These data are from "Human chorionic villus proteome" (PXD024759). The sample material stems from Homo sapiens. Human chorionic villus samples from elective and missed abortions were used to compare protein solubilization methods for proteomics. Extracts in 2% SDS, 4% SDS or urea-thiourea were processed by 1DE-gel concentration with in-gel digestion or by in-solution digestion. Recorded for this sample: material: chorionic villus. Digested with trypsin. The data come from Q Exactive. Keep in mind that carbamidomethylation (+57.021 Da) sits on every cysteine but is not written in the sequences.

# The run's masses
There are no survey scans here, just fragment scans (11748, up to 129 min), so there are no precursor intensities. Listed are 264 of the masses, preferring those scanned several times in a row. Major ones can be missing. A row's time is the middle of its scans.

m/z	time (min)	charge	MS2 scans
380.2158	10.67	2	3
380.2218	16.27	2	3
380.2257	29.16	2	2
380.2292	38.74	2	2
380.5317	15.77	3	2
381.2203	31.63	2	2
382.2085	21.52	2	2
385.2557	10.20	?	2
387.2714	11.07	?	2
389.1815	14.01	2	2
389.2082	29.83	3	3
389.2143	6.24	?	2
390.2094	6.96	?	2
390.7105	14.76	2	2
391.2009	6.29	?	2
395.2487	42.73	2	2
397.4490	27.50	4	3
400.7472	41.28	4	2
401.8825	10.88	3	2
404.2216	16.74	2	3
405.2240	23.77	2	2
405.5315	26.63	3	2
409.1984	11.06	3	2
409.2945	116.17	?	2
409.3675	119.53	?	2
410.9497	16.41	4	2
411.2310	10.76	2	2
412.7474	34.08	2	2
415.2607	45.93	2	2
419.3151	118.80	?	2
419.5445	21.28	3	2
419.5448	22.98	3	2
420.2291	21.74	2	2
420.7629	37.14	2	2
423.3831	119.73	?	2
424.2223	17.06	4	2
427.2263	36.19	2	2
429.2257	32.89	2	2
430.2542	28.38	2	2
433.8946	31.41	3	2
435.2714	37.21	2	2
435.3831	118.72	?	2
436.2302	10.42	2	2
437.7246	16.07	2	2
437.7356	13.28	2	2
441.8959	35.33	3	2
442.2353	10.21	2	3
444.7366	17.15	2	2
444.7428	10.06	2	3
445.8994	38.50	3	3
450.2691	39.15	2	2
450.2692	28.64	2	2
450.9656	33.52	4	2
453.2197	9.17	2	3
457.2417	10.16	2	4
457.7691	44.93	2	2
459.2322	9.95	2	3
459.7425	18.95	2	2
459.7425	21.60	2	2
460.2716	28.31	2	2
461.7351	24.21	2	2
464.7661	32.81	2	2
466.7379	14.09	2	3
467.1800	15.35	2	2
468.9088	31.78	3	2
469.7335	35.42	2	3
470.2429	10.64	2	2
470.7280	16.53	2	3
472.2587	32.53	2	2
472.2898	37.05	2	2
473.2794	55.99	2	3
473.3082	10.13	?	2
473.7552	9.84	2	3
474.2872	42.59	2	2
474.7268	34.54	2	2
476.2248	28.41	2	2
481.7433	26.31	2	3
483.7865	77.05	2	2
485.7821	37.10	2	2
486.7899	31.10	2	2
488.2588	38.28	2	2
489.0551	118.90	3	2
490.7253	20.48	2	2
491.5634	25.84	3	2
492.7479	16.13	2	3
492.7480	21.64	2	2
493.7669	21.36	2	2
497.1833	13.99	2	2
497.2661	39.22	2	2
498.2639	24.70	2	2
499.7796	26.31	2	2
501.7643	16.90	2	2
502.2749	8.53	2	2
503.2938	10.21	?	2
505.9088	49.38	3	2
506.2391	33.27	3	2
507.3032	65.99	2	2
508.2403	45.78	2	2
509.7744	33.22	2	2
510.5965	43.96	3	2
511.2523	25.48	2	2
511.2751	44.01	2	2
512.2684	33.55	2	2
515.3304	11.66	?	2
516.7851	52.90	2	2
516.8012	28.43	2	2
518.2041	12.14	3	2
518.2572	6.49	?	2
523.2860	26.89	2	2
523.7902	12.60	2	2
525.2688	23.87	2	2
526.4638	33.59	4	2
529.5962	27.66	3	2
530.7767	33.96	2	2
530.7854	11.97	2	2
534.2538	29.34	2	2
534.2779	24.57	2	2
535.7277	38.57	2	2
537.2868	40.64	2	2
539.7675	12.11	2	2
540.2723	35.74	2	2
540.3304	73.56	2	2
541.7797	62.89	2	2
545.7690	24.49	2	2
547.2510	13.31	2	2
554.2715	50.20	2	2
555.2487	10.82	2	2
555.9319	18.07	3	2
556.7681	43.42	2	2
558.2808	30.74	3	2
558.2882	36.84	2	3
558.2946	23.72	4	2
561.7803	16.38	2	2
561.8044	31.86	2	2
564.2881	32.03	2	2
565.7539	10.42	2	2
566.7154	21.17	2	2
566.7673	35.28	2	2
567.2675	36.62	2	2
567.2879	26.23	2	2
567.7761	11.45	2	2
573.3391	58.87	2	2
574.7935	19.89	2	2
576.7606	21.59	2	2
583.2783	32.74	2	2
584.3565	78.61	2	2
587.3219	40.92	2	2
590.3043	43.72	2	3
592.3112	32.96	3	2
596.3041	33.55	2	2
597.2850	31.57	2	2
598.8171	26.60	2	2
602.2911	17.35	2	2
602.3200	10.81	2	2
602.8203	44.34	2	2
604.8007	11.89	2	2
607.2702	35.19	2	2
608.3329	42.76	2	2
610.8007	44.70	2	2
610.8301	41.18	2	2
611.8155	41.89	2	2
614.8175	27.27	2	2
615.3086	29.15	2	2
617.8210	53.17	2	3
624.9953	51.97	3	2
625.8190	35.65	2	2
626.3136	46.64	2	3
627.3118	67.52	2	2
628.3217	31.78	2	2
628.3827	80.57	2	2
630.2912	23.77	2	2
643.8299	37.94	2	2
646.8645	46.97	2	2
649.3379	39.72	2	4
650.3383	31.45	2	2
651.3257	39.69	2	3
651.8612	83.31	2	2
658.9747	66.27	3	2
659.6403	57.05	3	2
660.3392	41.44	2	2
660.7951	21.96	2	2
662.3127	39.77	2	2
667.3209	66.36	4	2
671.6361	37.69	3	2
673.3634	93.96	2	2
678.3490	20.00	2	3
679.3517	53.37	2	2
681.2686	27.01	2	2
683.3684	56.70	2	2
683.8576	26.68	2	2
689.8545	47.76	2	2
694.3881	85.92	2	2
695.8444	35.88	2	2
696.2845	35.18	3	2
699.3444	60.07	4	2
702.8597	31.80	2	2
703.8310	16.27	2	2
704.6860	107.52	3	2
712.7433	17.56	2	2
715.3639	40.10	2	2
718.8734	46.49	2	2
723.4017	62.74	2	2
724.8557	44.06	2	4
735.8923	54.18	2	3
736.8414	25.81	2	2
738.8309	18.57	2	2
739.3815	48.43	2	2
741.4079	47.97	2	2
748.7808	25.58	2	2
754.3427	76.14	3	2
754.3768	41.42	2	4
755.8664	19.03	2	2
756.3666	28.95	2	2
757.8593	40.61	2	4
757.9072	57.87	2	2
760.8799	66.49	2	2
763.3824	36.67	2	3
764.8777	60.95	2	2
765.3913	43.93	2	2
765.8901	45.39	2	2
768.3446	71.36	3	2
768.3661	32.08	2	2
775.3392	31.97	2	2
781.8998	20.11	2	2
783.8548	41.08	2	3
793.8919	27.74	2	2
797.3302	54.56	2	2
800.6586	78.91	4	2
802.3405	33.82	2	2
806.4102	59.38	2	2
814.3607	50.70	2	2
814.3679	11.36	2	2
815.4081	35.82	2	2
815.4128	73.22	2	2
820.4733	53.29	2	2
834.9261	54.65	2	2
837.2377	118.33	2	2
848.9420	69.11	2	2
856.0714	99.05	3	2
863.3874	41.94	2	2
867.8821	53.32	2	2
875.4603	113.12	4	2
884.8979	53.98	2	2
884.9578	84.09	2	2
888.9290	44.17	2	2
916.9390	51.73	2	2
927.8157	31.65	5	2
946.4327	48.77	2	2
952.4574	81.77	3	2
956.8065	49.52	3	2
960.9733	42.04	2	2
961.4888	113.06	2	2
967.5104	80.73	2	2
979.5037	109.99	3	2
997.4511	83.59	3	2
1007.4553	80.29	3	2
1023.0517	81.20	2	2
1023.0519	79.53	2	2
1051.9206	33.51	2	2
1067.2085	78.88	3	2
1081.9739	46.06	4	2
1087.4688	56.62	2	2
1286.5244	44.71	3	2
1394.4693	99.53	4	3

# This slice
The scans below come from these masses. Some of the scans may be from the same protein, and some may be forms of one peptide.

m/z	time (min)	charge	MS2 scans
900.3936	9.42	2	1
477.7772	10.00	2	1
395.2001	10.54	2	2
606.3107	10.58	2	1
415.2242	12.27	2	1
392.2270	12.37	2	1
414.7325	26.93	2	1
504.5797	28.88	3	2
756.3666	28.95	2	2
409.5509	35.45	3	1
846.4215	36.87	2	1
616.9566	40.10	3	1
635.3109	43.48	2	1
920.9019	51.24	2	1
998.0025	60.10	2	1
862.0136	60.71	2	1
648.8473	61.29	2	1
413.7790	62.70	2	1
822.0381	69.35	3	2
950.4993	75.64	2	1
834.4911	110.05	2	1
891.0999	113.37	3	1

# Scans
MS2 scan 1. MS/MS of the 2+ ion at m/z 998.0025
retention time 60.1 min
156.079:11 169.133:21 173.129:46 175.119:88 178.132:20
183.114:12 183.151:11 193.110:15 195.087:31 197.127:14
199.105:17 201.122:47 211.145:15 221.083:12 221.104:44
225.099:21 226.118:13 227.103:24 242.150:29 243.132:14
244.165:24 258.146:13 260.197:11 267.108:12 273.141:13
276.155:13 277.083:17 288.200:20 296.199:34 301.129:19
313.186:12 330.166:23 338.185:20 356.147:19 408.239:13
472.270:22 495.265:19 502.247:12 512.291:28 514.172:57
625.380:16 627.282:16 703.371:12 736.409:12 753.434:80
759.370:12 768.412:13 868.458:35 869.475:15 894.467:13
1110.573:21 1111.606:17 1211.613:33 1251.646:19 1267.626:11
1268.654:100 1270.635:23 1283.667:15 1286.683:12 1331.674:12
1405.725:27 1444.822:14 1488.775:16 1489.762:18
Call: ISIEM[+15.9949]HGTLEDQLSHLR [secure, 99%]
Protein: Alpha-actinin-1 (ACTN1, P12814)
Identified fragments: 173.13: a2, 175.12: y1, 183.11: b2-H2O, 195.09: internal HG, 201.12: b2, 225.10: internal SH, 242.15: internal QL, 243.13: internal IE, 277.08: internal EM[+15.9949], 288.20: y2, 296.20: b3-H2O, 330.17: internal SIE, 408.24: y3-NH3, 495.27: y4-NH3, 512.29: y4, 625.38: y5, 703.37: y12^2, 736.41: y6-NH3, 753.43: y6, 868.46: y7, 1110.57: y9, 1251.65: y11-NH3, 1268.65: y11, 1405.73: y12

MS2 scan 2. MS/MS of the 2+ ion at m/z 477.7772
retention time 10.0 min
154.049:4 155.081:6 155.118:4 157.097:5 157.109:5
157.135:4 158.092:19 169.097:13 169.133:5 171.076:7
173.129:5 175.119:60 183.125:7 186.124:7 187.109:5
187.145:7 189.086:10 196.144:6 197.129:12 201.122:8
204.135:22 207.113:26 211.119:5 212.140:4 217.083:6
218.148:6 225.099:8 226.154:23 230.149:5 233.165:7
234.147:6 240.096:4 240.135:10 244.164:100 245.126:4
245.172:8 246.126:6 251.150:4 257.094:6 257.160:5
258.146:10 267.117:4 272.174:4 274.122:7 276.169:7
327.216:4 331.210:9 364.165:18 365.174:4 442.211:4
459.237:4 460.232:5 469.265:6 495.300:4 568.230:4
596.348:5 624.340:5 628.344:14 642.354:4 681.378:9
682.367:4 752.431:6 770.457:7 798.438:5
Call: RAVPAEGVR [secure, 99%]
Protein: Mannosyl-oligosaccharide glucosidase (MOGS, Q13724)
Identified fragments: 157.11: y1-H2O, 158.09: y1-NH3, 175.12: y1, 211.12: b2-NH3, 257.16: y2-NH3, 327.22: b3, 331.21: y3, 469.27: prec-NH3^2, 495.30: b5, 596.35: a6, 624.34: b6, 628.34: y6, 681.38: b7, 798.44: y8

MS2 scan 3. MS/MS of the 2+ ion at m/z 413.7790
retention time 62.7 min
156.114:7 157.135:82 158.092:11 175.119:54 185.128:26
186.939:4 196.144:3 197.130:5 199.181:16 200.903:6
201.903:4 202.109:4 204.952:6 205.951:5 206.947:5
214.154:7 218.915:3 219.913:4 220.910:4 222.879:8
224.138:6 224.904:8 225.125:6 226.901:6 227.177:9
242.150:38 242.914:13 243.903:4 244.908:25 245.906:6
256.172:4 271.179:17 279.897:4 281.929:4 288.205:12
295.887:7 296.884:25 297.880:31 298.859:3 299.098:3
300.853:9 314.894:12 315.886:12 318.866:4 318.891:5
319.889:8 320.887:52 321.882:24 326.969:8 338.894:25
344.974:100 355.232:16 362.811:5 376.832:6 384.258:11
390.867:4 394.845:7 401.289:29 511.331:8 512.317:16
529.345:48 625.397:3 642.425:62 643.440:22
Call: ALLQLLR [probable, 85%] / another sequence or form [outside chance, 15%]
Protein: 11-beta-hydroxysteroid dehydrogenase type 2 (HSD11B2, P80365) (or a close relative)
Identified fragments: 157.14: a2, 158.09: y1-NH3, 175.12: y1, 185.13: b2, 271.18: y2-NH3, 288.21: y2, 355.23: internal LLQ, 384.26: y3-NH3, 401.29: y3, 512.32: y4-NH3, 529.35: y4, 625.40: y5-NH3, 642.43: y5

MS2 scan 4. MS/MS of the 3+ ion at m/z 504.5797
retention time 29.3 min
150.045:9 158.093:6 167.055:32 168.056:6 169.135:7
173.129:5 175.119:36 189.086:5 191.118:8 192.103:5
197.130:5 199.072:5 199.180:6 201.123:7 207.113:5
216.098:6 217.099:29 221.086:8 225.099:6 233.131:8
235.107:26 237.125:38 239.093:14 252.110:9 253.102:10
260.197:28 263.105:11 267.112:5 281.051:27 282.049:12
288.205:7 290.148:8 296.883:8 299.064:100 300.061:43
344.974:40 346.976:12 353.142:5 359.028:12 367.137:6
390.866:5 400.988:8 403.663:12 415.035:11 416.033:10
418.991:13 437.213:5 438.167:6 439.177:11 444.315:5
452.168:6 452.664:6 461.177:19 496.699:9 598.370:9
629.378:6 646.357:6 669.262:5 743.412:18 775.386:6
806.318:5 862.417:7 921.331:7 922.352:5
Call: FDTNSHNHDALLK [probable, 90%]
Protein: Chorionic somatomammotropin hormone 1 (CSH1, P0DML2) (or a close relative)
Identified fragments: 235.11: a2, 260.20: y2, 263.11: b2, 444.32: y4

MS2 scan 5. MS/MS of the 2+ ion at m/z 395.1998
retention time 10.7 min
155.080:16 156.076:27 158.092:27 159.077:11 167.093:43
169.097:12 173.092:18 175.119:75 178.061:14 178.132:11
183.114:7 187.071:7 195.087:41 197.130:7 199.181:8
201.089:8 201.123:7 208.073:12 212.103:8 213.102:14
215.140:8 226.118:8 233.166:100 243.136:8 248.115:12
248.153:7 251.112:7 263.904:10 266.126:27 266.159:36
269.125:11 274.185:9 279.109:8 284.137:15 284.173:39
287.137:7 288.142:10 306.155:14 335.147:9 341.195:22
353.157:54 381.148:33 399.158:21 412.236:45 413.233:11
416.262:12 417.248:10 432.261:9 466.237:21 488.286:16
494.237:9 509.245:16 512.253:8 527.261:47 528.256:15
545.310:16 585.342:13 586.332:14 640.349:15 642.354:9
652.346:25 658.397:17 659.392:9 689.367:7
Call: M[+15.9949]GPAIER [probable, 90%]
Protein: Heterogeneous nuclear ribonucleoprotein M (HNRNPM, P52272) (or a close relative)
Identified fragments: 158.09: y1-NH3, 175.12: y1, 284.17: y5-H2O^2, 287.14: y2-NH3, 417.25: y3, 488.29: y4, 585.34: y5, 642.35: y6

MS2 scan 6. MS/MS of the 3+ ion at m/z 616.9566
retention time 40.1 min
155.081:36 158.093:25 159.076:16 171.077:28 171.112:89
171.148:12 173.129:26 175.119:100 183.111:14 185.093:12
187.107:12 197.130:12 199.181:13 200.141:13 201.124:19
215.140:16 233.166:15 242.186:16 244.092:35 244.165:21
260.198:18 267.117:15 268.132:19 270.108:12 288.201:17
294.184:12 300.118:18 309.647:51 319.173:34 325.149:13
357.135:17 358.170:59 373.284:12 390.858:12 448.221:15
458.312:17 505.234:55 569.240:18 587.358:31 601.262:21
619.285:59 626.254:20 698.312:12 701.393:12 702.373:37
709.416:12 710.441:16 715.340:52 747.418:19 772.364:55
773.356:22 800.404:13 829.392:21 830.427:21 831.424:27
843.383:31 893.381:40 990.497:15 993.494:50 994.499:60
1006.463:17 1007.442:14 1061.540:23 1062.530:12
Call: no peptide assigned

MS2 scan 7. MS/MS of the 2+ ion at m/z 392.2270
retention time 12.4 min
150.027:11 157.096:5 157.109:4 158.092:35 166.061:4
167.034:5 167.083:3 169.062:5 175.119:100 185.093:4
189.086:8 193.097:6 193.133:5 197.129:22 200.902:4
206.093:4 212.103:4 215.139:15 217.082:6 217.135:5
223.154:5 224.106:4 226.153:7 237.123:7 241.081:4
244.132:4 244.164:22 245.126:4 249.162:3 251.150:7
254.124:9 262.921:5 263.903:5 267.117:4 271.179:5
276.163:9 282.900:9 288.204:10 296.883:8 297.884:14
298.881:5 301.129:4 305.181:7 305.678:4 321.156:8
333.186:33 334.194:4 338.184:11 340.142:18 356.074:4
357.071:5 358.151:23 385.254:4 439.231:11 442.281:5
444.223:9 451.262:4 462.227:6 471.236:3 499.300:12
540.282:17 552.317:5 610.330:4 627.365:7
Call: GVQGGPLR [secure, 99%]
Protein: Kunitz-type protease inhibitor 1 (SPINT1, O43278)
Identified fragments: 157.10: b2, 157.11: y1-H2O, 158.09: y1-NH3, 175.12: y1, 212.10: internal GGP, 271.18: y2-NH3, 288.20: y2, 385.25: y3, 442.28: y4, 499.30: y5, 610.33: y6-NH3, 627.37: y6

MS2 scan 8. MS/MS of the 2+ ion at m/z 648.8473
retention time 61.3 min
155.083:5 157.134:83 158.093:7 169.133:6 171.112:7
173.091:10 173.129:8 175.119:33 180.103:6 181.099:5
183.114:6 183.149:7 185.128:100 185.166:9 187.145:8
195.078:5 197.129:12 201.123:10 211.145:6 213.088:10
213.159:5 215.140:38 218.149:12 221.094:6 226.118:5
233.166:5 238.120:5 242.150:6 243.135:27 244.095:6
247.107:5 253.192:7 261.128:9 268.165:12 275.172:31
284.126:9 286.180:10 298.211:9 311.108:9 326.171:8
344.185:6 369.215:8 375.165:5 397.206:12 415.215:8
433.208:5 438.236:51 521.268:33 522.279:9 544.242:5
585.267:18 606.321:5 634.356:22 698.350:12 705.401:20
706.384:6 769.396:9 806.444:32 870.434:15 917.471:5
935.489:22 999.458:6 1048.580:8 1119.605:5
Call: LALETALM[+15.9949]YGAK [secure, 99%]
Protein: Coagulation factor XIII A chain (F13A1, P00488)
Identified fragments: 157.13: a2, 185.13: b2, 201.12: y2-NH3, 218.15: y2, 275.17: y3, 298.21: b3, 415.22: internal ALET, 433.21: internal TALM[+15.9949], 438.24: y4, 521.27: y5-CH4SO, 585.27: y5, 634.36: y6-CH4SO, 698.35: y6, 769.40: y7, 870.43: y8, 1119.61: y11-CH4SO

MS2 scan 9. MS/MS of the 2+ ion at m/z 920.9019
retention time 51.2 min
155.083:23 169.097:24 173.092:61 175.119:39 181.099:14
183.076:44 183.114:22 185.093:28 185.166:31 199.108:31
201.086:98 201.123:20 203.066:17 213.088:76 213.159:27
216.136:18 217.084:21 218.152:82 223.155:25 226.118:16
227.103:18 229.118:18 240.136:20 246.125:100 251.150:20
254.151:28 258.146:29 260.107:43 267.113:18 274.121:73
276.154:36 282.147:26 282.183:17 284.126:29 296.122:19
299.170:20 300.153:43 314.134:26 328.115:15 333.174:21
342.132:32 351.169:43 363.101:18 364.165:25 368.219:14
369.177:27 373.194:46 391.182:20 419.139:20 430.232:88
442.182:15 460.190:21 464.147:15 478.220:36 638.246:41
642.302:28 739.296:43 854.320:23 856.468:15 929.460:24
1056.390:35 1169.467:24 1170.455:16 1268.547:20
Call: EAVCIVLSDDTCSDEK [secure, 99%]
Protein: Transitional endoplasmic reticulum ATPase (VCP, P55072)
Identified fragments: 173.09: a2, 183.08: b2-H2O, 201.09: b2, 258.15: y2-H2O, 276.15: y2, 282.15: b3-H2O, 300.15: b3, 363.10: internal CSD, 373.19: internal VCI, 391.18: y3, 419.14: internal SDDT, 442.18: b4-H2O, 460.19: b4, 464.15: internal DTCS, 478.22: y4, 638.25: y5, 739.30: y6, 854.32: y7, 1056.39: y9, 1169.47: y10, 1268.55: y11

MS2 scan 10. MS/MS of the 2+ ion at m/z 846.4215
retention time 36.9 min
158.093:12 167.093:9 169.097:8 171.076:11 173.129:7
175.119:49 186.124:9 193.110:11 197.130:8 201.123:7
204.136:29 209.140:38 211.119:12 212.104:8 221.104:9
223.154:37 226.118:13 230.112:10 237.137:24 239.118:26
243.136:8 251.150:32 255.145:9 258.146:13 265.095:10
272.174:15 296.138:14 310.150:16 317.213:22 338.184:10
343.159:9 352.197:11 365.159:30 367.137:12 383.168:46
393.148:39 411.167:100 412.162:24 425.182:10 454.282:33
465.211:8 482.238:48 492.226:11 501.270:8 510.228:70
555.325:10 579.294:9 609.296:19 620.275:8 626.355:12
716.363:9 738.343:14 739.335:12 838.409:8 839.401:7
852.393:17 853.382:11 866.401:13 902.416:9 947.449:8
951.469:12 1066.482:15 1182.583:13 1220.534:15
Call: DGTHVVENVDATHIGK [secure, 99%]
Protein: Coagulation factor XIII A chain (F13A1, P00488)
Identified fragments: 186.12: y2-H2O, 204.14: y2, 296.14: internal GTH, 310.15: internal ATH, 317.21: y3, 338.18: internal THV, 352.20: internal THI, 383.17: a4, 393.15: b4-H2O, 411.17: b4, 425.18: internal DATH, 454.28: y4, 482.24: a5, 492.23: b5-H2O, 510.23: b5, 555.33: y5, 609.30: b6, 626.36: y6, 738.34: b7, 852.39: b8, 951.47: b9, 1066.48: b10, 1220.53: b12-H2O

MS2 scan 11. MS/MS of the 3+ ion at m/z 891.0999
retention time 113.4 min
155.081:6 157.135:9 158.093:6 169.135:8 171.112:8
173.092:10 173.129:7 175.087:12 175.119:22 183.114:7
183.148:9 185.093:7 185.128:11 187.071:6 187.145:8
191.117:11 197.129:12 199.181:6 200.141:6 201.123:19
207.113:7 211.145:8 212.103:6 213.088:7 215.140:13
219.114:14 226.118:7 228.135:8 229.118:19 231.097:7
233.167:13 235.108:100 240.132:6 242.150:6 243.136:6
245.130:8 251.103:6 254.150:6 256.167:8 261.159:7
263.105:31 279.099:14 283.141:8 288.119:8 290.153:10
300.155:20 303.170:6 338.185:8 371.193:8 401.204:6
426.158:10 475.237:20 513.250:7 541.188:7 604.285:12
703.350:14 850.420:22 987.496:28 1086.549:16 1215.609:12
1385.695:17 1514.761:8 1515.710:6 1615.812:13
Call: DFYDLAAFITEGLEVHFVEHYR [secure, 99%]
Protein: Lon protease homolog, mitochondrial (LONP1, P36776)
Identified fragments: 157.14: internal LA-CO, 158.09: y1-NH3, 171.11: internal GL, 175.12: y1, 185.13: internal LA, 187.07: internal EG, 187.15: internal IT-CO, 191.12: internal AF-CO, 197.13: internal IT-H2O, 201.12: internal DL-CO, 213.09: internal TE-H2O, 215.14: internal IT, 219.11: internal AF, 229.12: internal DL, 231.10: internal TE, 233.17: internal FI-CO, 235.11: a2, 243.14: internal LE, 251.10: internal YD-CO, 256.17: internal LAA, 261.16: internal FI, 263.11: b2, 279.10: internal YD, 288.12: internal TEG, 300.16: internal DLA, 338.19: y2, 371.19: internal DLAA, 401.20: internal ITEG, 426.16: b3, 475.24: y3, 513.25: internal EVHF, 541.19: b4, 604.29: y4, 703.35: y5, 850.42: y6, 987.50: y7, 1086.55: y8, 1215.61: y9, 1385.70: y11, 1514.76: y12, 1615.81: y13

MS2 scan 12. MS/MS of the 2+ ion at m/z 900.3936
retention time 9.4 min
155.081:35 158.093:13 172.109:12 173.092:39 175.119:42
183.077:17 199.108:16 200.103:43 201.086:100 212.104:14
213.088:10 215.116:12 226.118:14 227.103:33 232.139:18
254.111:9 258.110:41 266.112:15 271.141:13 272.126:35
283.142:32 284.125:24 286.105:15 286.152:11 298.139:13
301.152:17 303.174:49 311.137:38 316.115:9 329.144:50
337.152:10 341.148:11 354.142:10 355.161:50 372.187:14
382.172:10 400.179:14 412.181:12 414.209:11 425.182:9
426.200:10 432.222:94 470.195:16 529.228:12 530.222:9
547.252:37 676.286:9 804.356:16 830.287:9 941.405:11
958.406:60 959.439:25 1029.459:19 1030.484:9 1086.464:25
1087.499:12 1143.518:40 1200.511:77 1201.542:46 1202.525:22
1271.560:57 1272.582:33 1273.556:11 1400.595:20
Call: AEAGAEAGGGAGPGAEDEAGR [secure, 99%]
Protein: 17-beta-hydroxysteroid dehydrogenase type 1 (HSD17B1, P14061)
Identified fragments: 155.08: internal GP, 158.09: y1-NH3, 173.09: a2, 175.12: y1, 183.08: b2-H2O, 200.10: internal AGA, 201.09: b2, 212.10: internal GPG, 215.12: y2-NH3, 226.12: internal AGP, 232.14: y2, 254.11: b3-H2O, 272.13: b3, 286.15: y3-NH3, 301.15: a4, 303.17: y3, 311.14: b4-H2O, 329.14: b4, 355.16: internal PGAE, 372.19: a5, 382.17: b5-H2O, 400.18: b5, 414.21: y4-H2O, 432.22: y4, 529.23: b6, 530.22: y5-NH3, 547.25: y5, 676.29: y6, 804.36: y8, 941.41: y10-NH3, 958.41: y10, 1029.46: y11, 1086.46: y12, 1143.52: y13, 1200.51: y14, 1271.56: y15, 1400.60: y16

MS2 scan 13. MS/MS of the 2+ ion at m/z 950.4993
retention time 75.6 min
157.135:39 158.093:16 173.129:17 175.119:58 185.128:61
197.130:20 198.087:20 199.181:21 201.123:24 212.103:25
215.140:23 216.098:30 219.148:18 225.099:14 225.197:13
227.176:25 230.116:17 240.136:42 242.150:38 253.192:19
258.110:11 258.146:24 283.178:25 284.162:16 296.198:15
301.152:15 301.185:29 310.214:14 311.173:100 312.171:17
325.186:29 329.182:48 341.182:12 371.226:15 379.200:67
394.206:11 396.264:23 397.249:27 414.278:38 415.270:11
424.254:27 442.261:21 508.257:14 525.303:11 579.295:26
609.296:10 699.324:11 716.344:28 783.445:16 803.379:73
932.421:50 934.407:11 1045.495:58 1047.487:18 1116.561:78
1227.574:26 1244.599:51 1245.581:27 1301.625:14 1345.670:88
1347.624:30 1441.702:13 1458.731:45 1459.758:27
Call: LAGSLLTQALESHAEGFR [secure, 99%]
Protein: Mannosyl-oligosaccharide glucosidase (MOGS, Q13724)
Identified fragments: 157.14: a2, 158.09: y1-NH3, 173.13: internal SL-CO, 175.12: y1, 185.13: b2, 197.13: internal LT-H2O, 198.09: internal AGS-H2O, 199.18: internal LL-CO, 201.12: internal SL, 212.10: internal TQ-H2O, 215.14: internal LT, 216.10: internal AGS, 225.10: internal SH, 227.18: internal LL, 230.12: internal TQ, 240.14: internal GSL-H2O, 242.15: b3, 258.11: internal AEG, 258.15: internal GSL, 301.15: internal TQA, 301.19: a4, 311.17: b4-H2O, 329.18: b4, 371.23: internal GSLL, 424.25: b5-H2O, 442.26: b5, 508.26: y4, 579.30: y5, 699.32: y6-NH3, 716.34: y6, 803.38: y7, 932.42: y8, 1045.50: y9, 1116.56: y10, 1227.57: y11-NH3, 1244.60: y11, 1345.67: y12, 1441.70: y13-NH3, 1458.73: y13

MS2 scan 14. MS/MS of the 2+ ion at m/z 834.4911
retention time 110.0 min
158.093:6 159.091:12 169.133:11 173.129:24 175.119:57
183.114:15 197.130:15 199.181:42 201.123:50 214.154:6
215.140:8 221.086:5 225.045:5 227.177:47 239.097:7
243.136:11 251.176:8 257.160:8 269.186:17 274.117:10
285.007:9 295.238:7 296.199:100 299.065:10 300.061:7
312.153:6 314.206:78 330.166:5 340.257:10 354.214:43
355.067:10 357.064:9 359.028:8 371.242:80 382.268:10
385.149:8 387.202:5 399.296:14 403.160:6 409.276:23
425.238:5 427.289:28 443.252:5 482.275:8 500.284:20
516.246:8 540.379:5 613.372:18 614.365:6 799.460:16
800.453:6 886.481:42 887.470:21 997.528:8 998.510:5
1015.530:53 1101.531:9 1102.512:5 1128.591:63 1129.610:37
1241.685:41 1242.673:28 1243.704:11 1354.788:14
Call: ISLLLIESWLEPVR [secure, 99%]
Protein: Chorionic somatomammotropin hormone 1 (CSH1, P0DML2) (or a close relative)
Identified fragments: 158.09: y1-NH3, 159.09: immonium W, 169.13: internal PV-CO, 173.13: a2, 175.12: y1, 183.11: b2-H2O, 197.13: internal PV, 199.18: internal LL-CO, 201.12: b2, 215.14: internal IE-CO, 227.18: internal LL, 243.14: internal IE, 257.16: y2-NH3, 274.12: internal SW, 296.20: b3-H2O, 314.21: b3, 330.17: internal IES, 354.21: y3-NH3, 371.24: y3, 385.15: internal ESW-H2O, 387.20: internal SWL, 399.30: a4, 403.16: internal ESW, 409.28: b4-H2O, 427.29: b4, 443.25: internal LIES, 482.28: y4-H2O, 500.28: y4, 516.25: internal IESW, 540.38: b5, 613.37: y5, 799.46: y6, 886.48: y7, 997.53: y8-H2O, 998.51: y8-NH3, 1015.53: y8, 1128.59: y9, 1241.69: y10, 1354.79: y11

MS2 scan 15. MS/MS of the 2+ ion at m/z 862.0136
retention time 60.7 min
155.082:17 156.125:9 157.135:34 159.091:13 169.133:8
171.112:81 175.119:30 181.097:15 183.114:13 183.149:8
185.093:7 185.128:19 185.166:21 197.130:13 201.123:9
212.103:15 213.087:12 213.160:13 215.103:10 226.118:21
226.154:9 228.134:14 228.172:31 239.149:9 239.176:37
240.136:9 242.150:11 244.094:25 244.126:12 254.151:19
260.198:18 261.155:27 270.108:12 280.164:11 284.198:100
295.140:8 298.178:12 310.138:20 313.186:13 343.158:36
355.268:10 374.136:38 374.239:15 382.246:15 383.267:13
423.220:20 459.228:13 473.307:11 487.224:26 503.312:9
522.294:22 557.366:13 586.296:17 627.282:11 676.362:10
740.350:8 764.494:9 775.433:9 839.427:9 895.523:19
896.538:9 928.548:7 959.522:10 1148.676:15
Call: VAIVKPGVPM[+15.9949]EIVLNK [probable, 90%]
Protein: Hypoxia up-regulated protein 1 (HYOU1, Q9Y4L1)
Identified fragments: 171.11: b2, 244.13: y2-NH3, 254.15: internal PGV, 261.16: y2, 284.20: b3, 355.27: a4, 374.14: internal PM[+15.9949]E, 374.24: y3, 382.25: internal VKPG, 383.27: b4, 473.31: y4, 487.22: internal PM[+15.9949]EI, 627.28: internal PGVPM[+15.9949]E, 764.49: b8, 895.52: y8-CH4SO, 959.52: y8

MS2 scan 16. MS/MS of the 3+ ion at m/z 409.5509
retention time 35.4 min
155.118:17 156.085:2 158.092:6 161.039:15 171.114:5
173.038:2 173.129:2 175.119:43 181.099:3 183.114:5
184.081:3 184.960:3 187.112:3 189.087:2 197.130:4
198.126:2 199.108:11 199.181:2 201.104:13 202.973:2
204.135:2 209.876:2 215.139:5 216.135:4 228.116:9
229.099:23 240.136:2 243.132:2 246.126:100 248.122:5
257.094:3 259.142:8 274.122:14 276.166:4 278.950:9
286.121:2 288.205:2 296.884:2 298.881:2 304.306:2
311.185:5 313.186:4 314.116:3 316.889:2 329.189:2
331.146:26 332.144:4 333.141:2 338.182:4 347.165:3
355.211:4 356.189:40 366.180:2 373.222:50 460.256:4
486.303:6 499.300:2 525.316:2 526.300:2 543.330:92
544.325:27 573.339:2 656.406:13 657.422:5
Call: DLPAIQESPTR [probable, 85%] / another sequence or form [outside chance, 15%]
Protein: Regulator of G-protein signaling 3 (RGS3, P49796)
Identified fragments: 158.09: y1-NH3, 175.12: y1, 187.11: y3^2, 259.14: y2-NH3, 276.17: y2, 313.19: internal AIQ, 355.21: y3-H2O, 356.19: y3-NH3, 373.22: y3, 460.26: y4

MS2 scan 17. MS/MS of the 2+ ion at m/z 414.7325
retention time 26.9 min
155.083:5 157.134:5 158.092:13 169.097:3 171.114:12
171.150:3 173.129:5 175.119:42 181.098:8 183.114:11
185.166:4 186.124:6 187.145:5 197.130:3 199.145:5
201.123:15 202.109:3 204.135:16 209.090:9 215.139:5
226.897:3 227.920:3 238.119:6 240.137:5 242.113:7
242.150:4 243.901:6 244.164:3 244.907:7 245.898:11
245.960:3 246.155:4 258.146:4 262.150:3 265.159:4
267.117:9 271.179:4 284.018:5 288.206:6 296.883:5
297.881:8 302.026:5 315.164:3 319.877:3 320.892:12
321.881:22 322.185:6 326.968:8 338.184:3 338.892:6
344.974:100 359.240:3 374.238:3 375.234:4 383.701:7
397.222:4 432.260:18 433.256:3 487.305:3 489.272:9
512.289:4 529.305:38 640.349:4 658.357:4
Call: GIEPGSLR [secure, 99%]
Protein: Ras GTPase-activating protein 1 (RASA1, P20936)
Identified fragments: 158.09: y1-NH3, 171.11: b2, 175.12: y1, 240.14: internal GSL-H2O, 242.11: internal PGS, 258.15: internal GSL, 265.16: y5^2, 271.18: y2-NH3, 288.21: y2, 375.23: y3, 432.26: y4, 512.29: y5-NH3, 529.31: y5, 640.35: y6-H2O, 658.36: y6

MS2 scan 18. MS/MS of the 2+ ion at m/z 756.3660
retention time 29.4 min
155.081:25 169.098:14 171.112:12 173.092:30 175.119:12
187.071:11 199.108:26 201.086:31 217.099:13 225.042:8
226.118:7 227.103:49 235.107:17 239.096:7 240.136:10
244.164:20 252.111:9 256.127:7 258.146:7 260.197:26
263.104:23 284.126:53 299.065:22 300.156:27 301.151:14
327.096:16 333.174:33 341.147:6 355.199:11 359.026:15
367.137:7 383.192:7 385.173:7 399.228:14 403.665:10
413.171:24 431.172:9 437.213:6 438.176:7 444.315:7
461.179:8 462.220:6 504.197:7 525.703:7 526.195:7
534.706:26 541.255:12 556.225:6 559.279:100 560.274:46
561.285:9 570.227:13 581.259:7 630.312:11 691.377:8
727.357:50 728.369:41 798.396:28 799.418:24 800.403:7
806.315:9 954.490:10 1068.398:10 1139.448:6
The same neutral mass as scan 4, at another charge and at about the same time. The peaks in common include that scan's b2, y2 and y4.
Call: FDTNSHNHDALLK [probable, 90%]
Protein: Chorionic somatomammotropin hormone 1 (CSH1, P0DML2) (or a close relative)
Identified fragments: 235.11: a2, 260.20: y2, 263.10: b2, 444.32: y4, 525.70: b9-H2O^2, 526.20: b9-NH3^2, 534.71: b9^2, 570.23: b10^2, 1068.40: b9, 1139.45: b10
Probably mixed in: AEAGPEGVAPAPEGEK (2+, m/z 754.87): 201.09: b2, 333.17: y3, 462.22: y4, 630.31: y6, 727.36: y7, 798.40: y8, 954.49: y10

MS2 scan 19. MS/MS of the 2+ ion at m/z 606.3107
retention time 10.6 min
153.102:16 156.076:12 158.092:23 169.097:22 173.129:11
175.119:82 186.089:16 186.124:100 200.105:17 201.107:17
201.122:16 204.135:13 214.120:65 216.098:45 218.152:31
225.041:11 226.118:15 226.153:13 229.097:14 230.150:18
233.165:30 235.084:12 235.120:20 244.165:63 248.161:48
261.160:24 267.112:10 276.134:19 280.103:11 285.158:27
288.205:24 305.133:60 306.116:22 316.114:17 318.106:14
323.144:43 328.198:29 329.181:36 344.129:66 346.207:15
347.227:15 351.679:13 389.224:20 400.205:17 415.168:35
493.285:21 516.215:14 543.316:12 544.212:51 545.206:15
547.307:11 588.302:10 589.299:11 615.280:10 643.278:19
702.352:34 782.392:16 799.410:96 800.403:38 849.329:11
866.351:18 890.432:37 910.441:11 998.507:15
Call: NVAQPPASSQGR [probable, 90%]
Protein: Protein lin-28 homolog B (LIN28B, Q6ZN17)
Identified fragments: 158.09: y1-NH3, 175.12: y1, 186.12: a2, 214.12: b2, 285.16: b3, 351.68: y7^2, 400.21: y8^2, 589.30: b6-H2O, 702.35: y7, 782.39: y8-NH3, 799.41: y8, 910.44: y9-NH3, 998.51: y10
Probably mixed in: ANHPMDAEVTK (2+, m/z 606.79): 186.09: b2, 248.16: y2, 347.23: y3, 547.31: y5, 866.35: b8, 890.43: y8

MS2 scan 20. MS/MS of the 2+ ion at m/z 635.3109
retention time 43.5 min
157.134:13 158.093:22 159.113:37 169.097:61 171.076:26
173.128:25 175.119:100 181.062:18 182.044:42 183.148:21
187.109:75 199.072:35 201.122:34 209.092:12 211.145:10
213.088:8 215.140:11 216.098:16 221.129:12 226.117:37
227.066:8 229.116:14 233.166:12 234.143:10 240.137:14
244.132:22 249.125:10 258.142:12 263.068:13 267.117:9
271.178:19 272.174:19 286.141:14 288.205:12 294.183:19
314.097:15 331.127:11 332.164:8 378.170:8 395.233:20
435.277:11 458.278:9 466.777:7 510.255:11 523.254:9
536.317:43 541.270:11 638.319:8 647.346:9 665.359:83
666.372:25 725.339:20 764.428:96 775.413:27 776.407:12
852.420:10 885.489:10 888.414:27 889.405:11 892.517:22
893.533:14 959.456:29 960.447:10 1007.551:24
Call: DM[+15.9949]DKVETFLR [secure, 99%]
Protein: Chorionic somatomammotropin hormone 1 (CSH1, P0DML2) (or a close relative)
Identified fragments: 158.09: y1-NH3, 175.12: y1, 199.07: b2-CH4SO, 263.07: b2, 271.18: y2-NH3, 288.21: y2, 314.10: b3-CH4SO, 536.32: y4, 647.35: y5-H2O, 665.36: y5, 764.43: y6, 892.52: y7, 1007.55: y8

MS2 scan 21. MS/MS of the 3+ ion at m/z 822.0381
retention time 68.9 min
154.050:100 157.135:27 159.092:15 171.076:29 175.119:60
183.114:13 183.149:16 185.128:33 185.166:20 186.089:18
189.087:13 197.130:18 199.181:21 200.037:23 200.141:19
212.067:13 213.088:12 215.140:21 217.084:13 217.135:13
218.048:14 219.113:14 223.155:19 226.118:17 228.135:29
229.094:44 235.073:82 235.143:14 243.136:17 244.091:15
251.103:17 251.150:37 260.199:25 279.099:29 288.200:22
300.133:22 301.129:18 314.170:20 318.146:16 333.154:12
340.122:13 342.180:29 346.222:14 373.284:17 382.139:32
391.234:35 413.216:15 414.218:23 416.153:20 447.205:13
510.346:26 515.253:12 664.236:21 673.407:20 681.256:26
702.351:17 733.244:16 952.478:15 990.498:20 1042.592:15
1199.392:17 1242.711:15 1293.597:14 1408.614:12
Call: SM[+15.9949]FANNLVYDTSDSDDYHLLK [secure, 99%]
Protein: Chorionic somatomammotropin hormone 1 (CSH1, P0DML2) (or a close relative)
Identified fragments: 171.08: b2-CH4SO, 235.07: b2, 260.20: y2, 300.13: internal ANN, 318.15: b3-CH4SO, 333.15: internal FAN, 342.18: internal NNL, 373.28: y3, 382.14: b3, 413.22: internal ANNL, 414.22: internal YHL, 510.35: y4, 664.24: b6-NH3, 673.41: y5, 681.26: b6, 990.50: y8, 1293.60: y11, 1408.61: y12

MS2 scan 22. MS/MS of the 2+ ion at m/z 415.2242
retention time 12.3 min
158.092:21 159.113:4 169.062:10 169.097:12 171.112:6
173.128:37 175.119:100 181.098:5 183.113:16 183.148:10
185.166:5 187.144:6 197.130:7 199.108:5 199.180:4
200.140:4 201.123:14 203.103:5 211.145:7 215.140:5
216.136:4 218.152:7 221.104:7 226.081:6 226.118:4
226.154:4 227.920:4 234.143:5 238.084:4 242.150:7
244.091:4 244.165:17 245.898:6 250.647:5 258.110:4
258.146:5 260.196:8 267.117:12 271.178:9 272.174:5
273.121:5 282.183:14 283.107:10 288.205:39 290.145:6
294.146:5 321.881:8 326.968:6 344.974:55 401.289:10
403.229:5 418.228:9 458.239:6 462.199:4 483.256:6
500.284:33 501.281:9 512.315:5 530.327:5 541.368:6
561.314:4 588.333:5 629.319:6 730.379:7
Call: VTEPLDR [secure, 99%]
Protein: Cadherin-1 (CDH1, P12830)
Identified fragments: 158.09: y1-NH3, 173.13: a2, 175.12: y1, 183.11: b2-H2O, 201.12: b2, 250.65: y4^2, 273.12: y2-NH3, 290.15: y2, 403.23: y3, 483.26: y4-NH3, 500.28: y4, 629.32: y5, 730.38: y6

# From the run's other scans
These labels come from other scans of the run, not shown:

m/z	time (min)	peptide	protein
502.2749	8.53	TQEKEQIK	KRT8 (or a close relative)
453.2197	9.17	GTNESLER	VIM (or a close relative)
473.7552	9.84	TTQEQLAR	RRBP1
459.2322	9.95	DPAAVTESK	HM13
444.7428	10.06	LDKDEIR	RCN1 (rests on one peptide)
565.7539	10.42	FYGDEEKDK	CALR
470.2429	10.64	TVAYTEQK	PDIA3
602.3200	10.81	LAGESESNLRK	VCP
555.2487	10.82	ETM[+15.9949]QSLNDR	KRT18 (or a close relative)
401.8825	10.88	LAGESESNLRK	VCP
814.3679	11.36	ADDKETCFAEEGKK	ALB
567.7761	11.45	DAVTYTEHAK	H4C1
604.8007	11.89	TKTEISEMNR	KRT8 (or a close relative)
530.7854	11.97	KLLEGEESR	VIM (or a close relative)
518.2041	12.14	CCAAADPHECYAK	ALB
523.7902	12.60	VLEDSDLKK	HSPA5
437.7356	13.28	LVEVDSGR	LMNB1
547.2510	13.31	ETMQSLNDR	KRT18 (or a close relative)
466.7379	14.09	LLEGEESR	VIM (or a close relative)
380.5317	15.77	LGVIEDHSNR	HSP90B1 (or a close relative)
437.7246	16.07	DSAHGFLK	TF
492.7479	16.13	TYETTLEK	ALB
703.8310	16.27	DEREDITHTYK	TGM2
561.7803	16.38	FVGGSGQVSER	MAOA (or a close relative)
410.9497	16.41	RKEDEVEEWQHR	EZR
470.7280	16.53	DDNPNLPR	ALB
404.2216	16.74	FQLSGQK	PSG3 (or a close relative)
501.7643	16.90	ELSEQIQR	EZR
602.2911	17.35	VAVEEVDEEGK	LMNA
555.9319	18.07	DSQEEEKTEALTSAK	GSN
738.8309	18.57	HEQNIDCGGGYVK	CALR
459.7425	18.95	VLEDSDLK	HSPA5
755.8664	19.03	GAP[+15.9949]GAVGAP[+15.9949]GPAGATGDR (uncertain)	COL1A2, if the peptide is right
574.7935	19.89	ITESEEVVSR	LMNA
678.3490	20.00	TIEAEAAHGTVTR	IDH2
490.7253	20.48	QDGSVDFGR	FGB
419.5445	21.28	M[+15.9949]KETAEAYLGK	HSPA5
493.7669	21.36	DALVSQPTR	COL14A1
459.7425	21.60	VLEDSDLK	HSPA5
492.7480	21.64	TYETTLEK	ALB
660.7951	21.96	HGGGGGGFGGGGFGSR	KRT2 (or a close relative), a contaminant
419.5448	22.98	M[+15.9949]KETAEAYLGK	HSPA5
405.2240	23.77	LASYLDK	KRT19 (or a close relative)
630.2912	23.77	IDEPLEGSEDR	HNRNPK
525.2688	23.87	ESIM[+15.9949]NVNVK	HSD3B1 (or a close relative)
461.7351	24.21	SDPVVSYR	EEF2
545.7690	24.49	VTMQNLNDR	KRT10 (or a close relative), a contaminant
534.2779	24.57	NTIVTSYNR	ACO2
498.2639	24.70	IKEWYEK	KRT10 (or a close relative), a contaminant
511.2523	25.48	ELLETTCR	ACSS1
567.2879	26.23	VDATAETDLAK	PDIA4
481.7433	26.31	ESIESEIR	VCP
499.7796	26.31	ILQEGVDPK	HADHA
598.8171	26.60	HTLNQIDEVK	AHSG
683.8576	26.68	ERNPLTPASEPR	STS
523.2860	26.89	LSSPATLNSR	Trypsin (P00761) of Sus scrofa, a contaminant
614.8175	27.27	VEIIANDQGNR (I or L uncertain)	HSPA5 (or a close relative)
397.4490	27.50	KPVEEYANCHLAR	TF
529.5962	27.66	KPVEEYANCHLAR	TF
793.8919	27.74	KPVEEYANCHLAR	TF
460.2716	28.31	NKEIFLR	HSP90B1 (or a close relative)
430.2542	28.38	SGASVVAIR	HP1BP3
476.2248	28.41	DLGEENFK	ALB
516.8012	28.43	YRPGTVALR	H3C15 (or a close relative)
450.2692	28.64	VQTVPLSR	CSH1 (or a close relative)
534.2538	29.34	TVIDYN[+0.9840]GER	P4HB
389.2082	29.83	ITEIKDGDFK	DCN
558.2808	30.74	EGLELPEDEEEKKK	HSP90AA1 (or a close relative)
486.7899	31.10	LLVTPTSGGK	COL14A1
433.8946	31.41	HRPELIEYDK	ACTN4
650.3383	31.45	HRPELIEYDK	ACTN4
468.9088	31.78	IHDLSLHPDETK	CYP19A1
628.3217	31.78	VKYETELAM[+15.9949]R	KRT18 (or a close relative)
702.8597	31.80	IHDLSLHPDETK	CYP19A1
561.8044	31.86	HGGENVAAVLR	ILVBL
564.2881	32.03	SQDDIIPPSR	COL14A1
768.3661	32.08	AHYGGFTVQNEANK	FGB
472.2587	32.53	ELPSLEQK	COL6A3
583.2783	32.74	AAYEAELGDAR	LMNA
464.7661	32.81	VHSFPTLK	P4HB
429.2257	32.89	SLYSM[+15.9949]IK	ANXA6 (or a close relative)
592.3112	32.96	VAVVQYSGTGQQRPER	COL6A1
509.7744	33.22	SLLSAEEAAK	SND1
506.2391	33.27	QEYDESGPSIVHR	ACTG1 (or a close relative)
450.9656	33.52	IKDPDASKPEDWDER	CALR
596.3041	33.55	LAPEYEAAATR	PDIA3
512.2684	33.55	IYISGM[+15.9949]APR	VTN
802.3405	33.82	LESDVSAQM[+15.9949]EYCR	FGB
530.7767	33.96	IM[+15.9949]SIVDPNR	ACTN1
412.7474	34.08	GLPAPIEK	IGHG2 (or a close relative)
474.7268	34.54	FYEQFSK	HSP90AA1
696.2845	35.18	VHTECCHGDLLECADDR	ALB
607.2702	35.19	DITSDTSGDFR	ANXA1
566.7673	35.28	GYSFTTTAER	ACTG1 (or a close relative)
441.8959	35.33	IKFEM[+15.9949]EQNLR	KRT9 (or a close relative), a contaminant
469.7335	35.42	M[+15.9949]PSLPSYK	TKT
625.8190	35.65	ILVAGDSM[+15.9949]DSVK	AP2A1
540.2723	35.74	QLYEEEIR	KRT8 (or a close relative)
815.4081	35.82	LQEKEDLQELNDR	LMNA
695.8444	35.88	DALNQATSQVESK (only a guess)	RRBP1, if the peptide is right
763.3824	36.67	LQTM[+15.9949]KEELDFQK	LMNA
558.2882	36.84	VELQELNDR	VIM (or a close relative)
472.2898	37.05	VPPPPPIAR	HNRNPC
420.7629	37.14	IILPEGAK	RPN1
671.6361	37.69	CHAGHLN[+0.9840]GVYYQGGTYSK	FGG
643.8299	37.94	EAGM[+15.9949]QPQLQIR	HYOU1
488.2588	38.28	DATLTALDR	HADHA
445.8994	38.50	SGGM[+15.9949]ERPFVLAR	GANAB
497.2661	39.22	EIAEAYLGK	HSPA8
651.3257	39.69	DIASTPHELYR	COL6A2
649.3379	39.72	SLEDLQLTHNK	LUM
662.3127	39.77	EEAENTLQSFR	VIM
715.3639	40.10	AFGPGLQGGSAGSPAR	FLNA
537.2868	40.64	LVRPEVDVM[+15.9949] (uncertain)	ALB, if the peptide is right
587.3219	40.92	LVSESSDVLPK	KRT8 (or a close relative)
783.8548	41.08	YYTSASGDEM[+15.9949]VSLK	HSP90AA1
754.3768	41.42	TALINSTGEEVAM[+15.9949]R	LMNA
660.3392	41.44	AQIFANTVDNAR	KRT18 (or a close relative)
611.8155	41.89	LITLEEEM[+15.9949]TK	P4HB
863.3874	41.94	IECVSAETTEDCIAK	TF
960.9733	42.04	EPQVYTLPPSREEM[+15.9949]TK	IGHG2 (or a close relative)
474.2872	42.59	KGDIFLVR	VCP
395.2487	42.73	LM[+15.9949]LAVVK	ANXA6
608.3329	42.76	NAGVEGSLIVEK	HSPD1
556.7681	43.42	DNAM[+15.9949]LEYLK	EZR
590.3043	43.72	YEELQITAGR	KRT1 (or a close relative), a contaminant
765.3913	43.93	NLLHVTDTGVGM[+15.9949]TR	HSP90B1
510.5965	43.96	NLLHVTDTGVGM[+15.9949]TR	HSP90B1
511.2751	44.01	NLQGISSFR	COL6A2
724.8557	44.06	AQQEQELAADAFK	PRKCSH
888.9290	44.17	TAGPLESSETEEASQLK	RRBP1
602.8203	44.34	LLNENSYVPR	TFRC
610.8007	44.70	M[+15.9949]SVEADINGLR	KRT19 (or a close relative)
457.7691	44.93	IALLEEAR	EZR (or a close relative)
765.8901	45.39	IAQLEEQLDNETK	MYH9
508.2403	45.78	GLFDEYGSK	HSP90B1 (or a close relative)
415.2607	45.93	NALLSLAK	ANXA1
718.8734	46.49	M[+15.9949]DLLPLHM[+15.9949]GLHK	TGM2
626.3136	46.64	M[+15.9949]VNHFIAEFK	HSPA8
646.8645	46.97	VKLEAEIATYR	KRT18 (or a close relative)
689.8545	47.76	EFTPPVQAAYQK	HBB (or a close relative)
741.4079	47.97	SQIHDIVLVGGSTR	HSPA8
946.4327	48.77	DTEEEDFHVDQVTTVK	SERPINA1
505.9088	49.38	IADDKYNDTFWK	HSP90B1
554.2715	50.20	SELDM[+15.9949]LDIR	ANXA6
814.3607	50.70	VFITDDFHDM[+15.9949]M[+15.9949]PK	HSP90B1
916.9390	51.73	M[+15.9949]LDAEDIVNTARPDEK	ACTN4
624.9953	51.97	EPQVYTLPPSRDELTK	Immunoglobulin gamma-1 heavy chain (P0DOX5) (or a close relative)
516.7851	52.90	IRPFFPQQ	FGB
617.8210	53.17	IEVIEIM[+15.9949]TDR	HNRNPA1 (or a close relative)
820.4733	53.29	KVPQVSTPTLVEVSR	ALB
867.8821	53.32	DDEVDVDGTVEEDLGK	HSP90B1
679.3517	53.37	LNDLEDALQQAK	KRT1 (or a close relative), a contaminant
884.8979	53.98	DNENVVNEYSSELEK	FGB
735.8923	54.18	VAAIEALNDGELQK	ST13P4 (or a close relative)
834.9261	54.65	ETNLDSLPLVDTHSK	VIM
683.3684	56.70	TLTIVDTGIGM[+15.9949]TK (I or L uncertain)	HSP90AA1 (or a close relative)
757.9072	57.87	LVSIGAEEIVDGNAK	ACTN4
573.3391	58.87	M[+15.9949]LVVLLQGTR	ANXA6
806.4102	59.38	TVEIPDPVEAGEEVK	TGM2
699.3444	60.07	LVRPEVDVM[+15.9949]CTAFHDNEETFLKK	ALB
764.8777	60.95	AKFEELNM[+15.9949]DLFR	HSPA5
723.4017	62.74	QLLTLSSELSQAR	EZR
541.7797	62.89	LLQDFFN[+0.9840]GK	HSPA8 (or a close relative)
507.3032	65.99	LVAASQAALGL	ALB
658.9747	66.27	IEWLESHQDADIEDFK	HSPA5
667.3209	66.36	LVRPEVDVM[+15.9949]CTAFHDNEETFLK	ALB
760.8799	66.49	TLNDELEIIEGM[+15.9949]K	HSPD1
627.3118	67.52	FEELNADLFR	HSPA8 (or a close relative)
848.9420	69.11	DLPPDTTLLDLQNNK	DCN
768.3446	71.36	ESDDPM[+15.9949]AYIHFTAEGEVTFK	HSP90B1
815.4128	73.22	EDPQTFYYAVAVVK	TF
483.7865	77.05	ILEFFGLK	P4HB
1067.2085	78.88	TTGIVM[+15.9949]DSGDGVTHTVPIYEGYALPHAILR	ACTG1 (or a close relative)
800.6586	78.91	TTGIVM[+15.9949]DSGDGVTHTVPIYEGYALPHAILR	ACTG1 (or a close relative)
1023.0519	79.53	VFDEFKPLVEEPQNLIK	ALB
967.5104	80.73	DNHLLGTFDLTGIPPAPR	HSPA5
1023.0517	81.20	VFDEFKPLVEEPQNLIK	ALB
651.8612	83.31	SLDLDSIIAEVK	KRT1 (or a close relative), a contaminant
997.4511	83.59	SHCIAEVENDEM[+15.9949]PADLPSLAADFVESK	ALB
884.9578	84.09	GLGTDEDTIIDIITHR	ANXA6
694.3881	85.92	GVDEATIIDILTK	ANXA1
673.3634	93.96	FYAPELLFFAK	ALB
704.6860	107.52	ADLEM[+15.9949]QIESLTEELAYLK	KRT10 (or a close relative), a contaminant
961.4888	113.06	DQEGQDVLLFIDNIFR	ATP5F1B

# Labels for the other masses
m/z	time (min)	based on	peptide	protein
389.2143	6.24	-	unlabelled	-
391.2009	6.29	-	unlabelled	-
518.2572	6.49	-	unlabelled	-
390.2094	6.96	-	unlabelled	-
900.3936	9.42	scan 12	AEAGAEAGGGAGPGAEDEAGR	HSD17B1
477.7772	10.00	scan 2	RAVPAEGVR	MOGS
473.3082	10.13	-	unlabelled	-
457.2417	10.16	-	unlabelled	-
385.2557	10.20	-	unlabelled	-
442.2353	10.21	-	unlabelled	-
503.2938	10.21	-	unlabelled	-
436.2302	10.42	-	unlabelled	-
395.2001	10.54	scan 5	M[+15.9949]GPAIER	HNRNPM (or a close relative)
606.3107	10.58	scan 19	NVAQPPASSQGR	LIN28B
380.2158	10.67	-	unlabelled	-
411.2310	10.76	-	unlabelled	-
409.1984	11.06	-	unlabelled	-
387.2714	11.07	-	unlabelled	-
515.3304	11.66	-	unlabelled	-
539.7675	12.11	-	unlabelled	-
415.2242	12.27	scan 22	VTEPLDR	CDH1
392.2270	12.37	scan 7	GVQGGPLR	SPINT1
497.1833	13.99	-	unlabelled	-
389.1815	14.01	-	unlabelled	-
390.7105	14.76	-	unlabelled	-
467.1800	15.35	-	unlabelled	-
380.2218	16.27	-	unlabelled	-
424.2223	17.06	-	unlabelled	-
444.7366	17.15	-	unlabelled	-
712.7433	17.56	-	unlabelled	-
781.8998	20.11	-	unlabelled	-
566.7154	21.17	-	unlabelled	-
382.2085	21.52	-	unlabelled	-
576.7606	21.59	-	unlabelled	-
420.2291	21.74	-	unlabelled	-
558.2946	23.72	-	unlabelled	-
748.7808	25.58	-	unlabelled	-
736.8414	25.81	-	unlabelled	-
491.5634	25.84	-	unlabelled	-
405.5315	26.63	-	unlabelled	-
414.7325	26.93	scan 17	GIEPGSLR	RASA1
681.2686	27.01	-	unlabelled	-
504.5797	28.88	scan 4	FDTNSHNHDALLK	CSH1 (or a close relative)
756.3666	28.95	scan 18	FDTNSHNHDALLK	CSH1 (or a close relative)
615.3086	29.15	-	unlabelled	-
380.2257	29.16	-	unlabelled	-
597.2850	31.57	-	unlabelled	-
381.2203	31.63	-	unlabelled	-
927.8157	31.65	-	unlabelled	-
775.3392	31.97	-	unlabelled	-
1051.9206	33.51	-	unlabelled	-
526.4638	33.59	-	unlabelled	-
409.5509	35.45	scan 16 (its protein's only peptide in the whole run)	DLPAIQESPTR	RGS3 (rests on one peptide)
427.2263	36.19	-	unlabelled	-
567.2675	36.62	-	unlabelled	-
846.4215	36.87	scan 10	DGTHVVENVDATHIGK	F13A1
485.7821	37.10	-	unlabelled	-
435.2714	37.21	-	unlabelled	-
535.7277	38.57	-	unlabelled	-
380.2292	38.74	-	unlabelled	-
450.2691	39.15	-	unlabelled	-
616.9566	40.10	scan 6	unlabelled	-
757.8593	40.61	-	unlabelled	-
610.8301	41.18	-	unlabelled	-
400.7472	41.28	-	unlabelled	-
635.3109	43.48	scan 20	DM[+15.9949]DKVETFLR	CSH1 (or a close relative)
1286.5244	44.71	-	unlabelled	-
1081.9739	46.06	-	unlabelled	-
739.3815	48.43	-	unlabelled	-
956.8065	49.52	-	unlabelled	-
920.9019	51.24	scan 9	EAVCIVLSDDTCSDEK	VCP
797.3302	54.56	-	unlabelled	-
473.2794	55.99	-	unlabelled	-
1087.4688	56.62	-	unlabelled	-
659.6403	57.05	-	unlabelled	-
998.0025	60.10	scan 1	ISIEM[+15.9949]HGTLEDQLSHLR	ACTN1
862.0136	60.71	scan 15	VAIVKPGVPM[+15.9949]EIVLNK	HYOU1
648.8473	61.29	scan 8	LALETALM[+15.9949]YGAK	F13A1
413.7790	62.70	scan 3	ALLQLLR	HSD11B2 (or a close relative)
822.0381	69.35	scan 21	SM[+15.9949]FANNLVYDTSDSDDYHLLK	CSH1 (or a close relative)
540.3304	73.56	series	probably an ethoxylated polymer, in a series with steps of C2H4O	-
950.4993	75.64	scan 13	LAGSLLTQALESHAEGFR	MOGS
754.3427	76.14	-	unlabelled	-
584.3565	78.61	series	probably an ethoxylated polymer, in a series with steps of C2H4O	-
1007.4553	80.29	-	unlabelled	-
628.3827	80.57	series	probably an ethoxylated polymer, in a series with steps of C2H4O	-
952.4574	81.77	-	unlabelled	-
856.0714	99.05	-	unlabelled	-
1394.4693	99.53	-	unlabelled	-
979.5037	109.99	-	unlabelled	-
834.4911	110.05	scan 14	ISLLLIESWLEPVR	CSH1 (or a close relative)
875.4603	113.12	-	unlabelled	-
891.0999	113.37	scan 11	DFYDLAAFITEGLEVHFVEHYR	LONP1
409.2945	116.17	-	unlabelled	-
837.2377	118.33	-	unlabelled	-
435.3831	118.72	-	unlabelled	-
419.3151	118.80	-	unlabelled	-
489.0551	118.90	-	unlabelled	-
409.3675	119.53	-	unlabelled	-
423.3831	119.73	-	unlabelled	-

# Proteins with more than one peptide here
- Scans 2 and 13: 2 peptides of Mannosyl-oligosaccharide glucosidase (MOGS, Q13724). These scans cover residues 9-17 and 352-369 of its 837 residues.
- Scans 4, 14, 18, 20 and 21: 4 peptides of Chorionic somatomammotropin hormone 1 (CSH1, P0DML2). These scans cover residues 104-117, 121-141, 172-184 and 195-204 of its 217 residues. Each could also come from a close relative.
- Scans 8 and 10: 2 peptides of Coagulation factor XIII A chain (F13A1, P00488). These scans cover residues 448-463 and 493-504 of its 732 residues.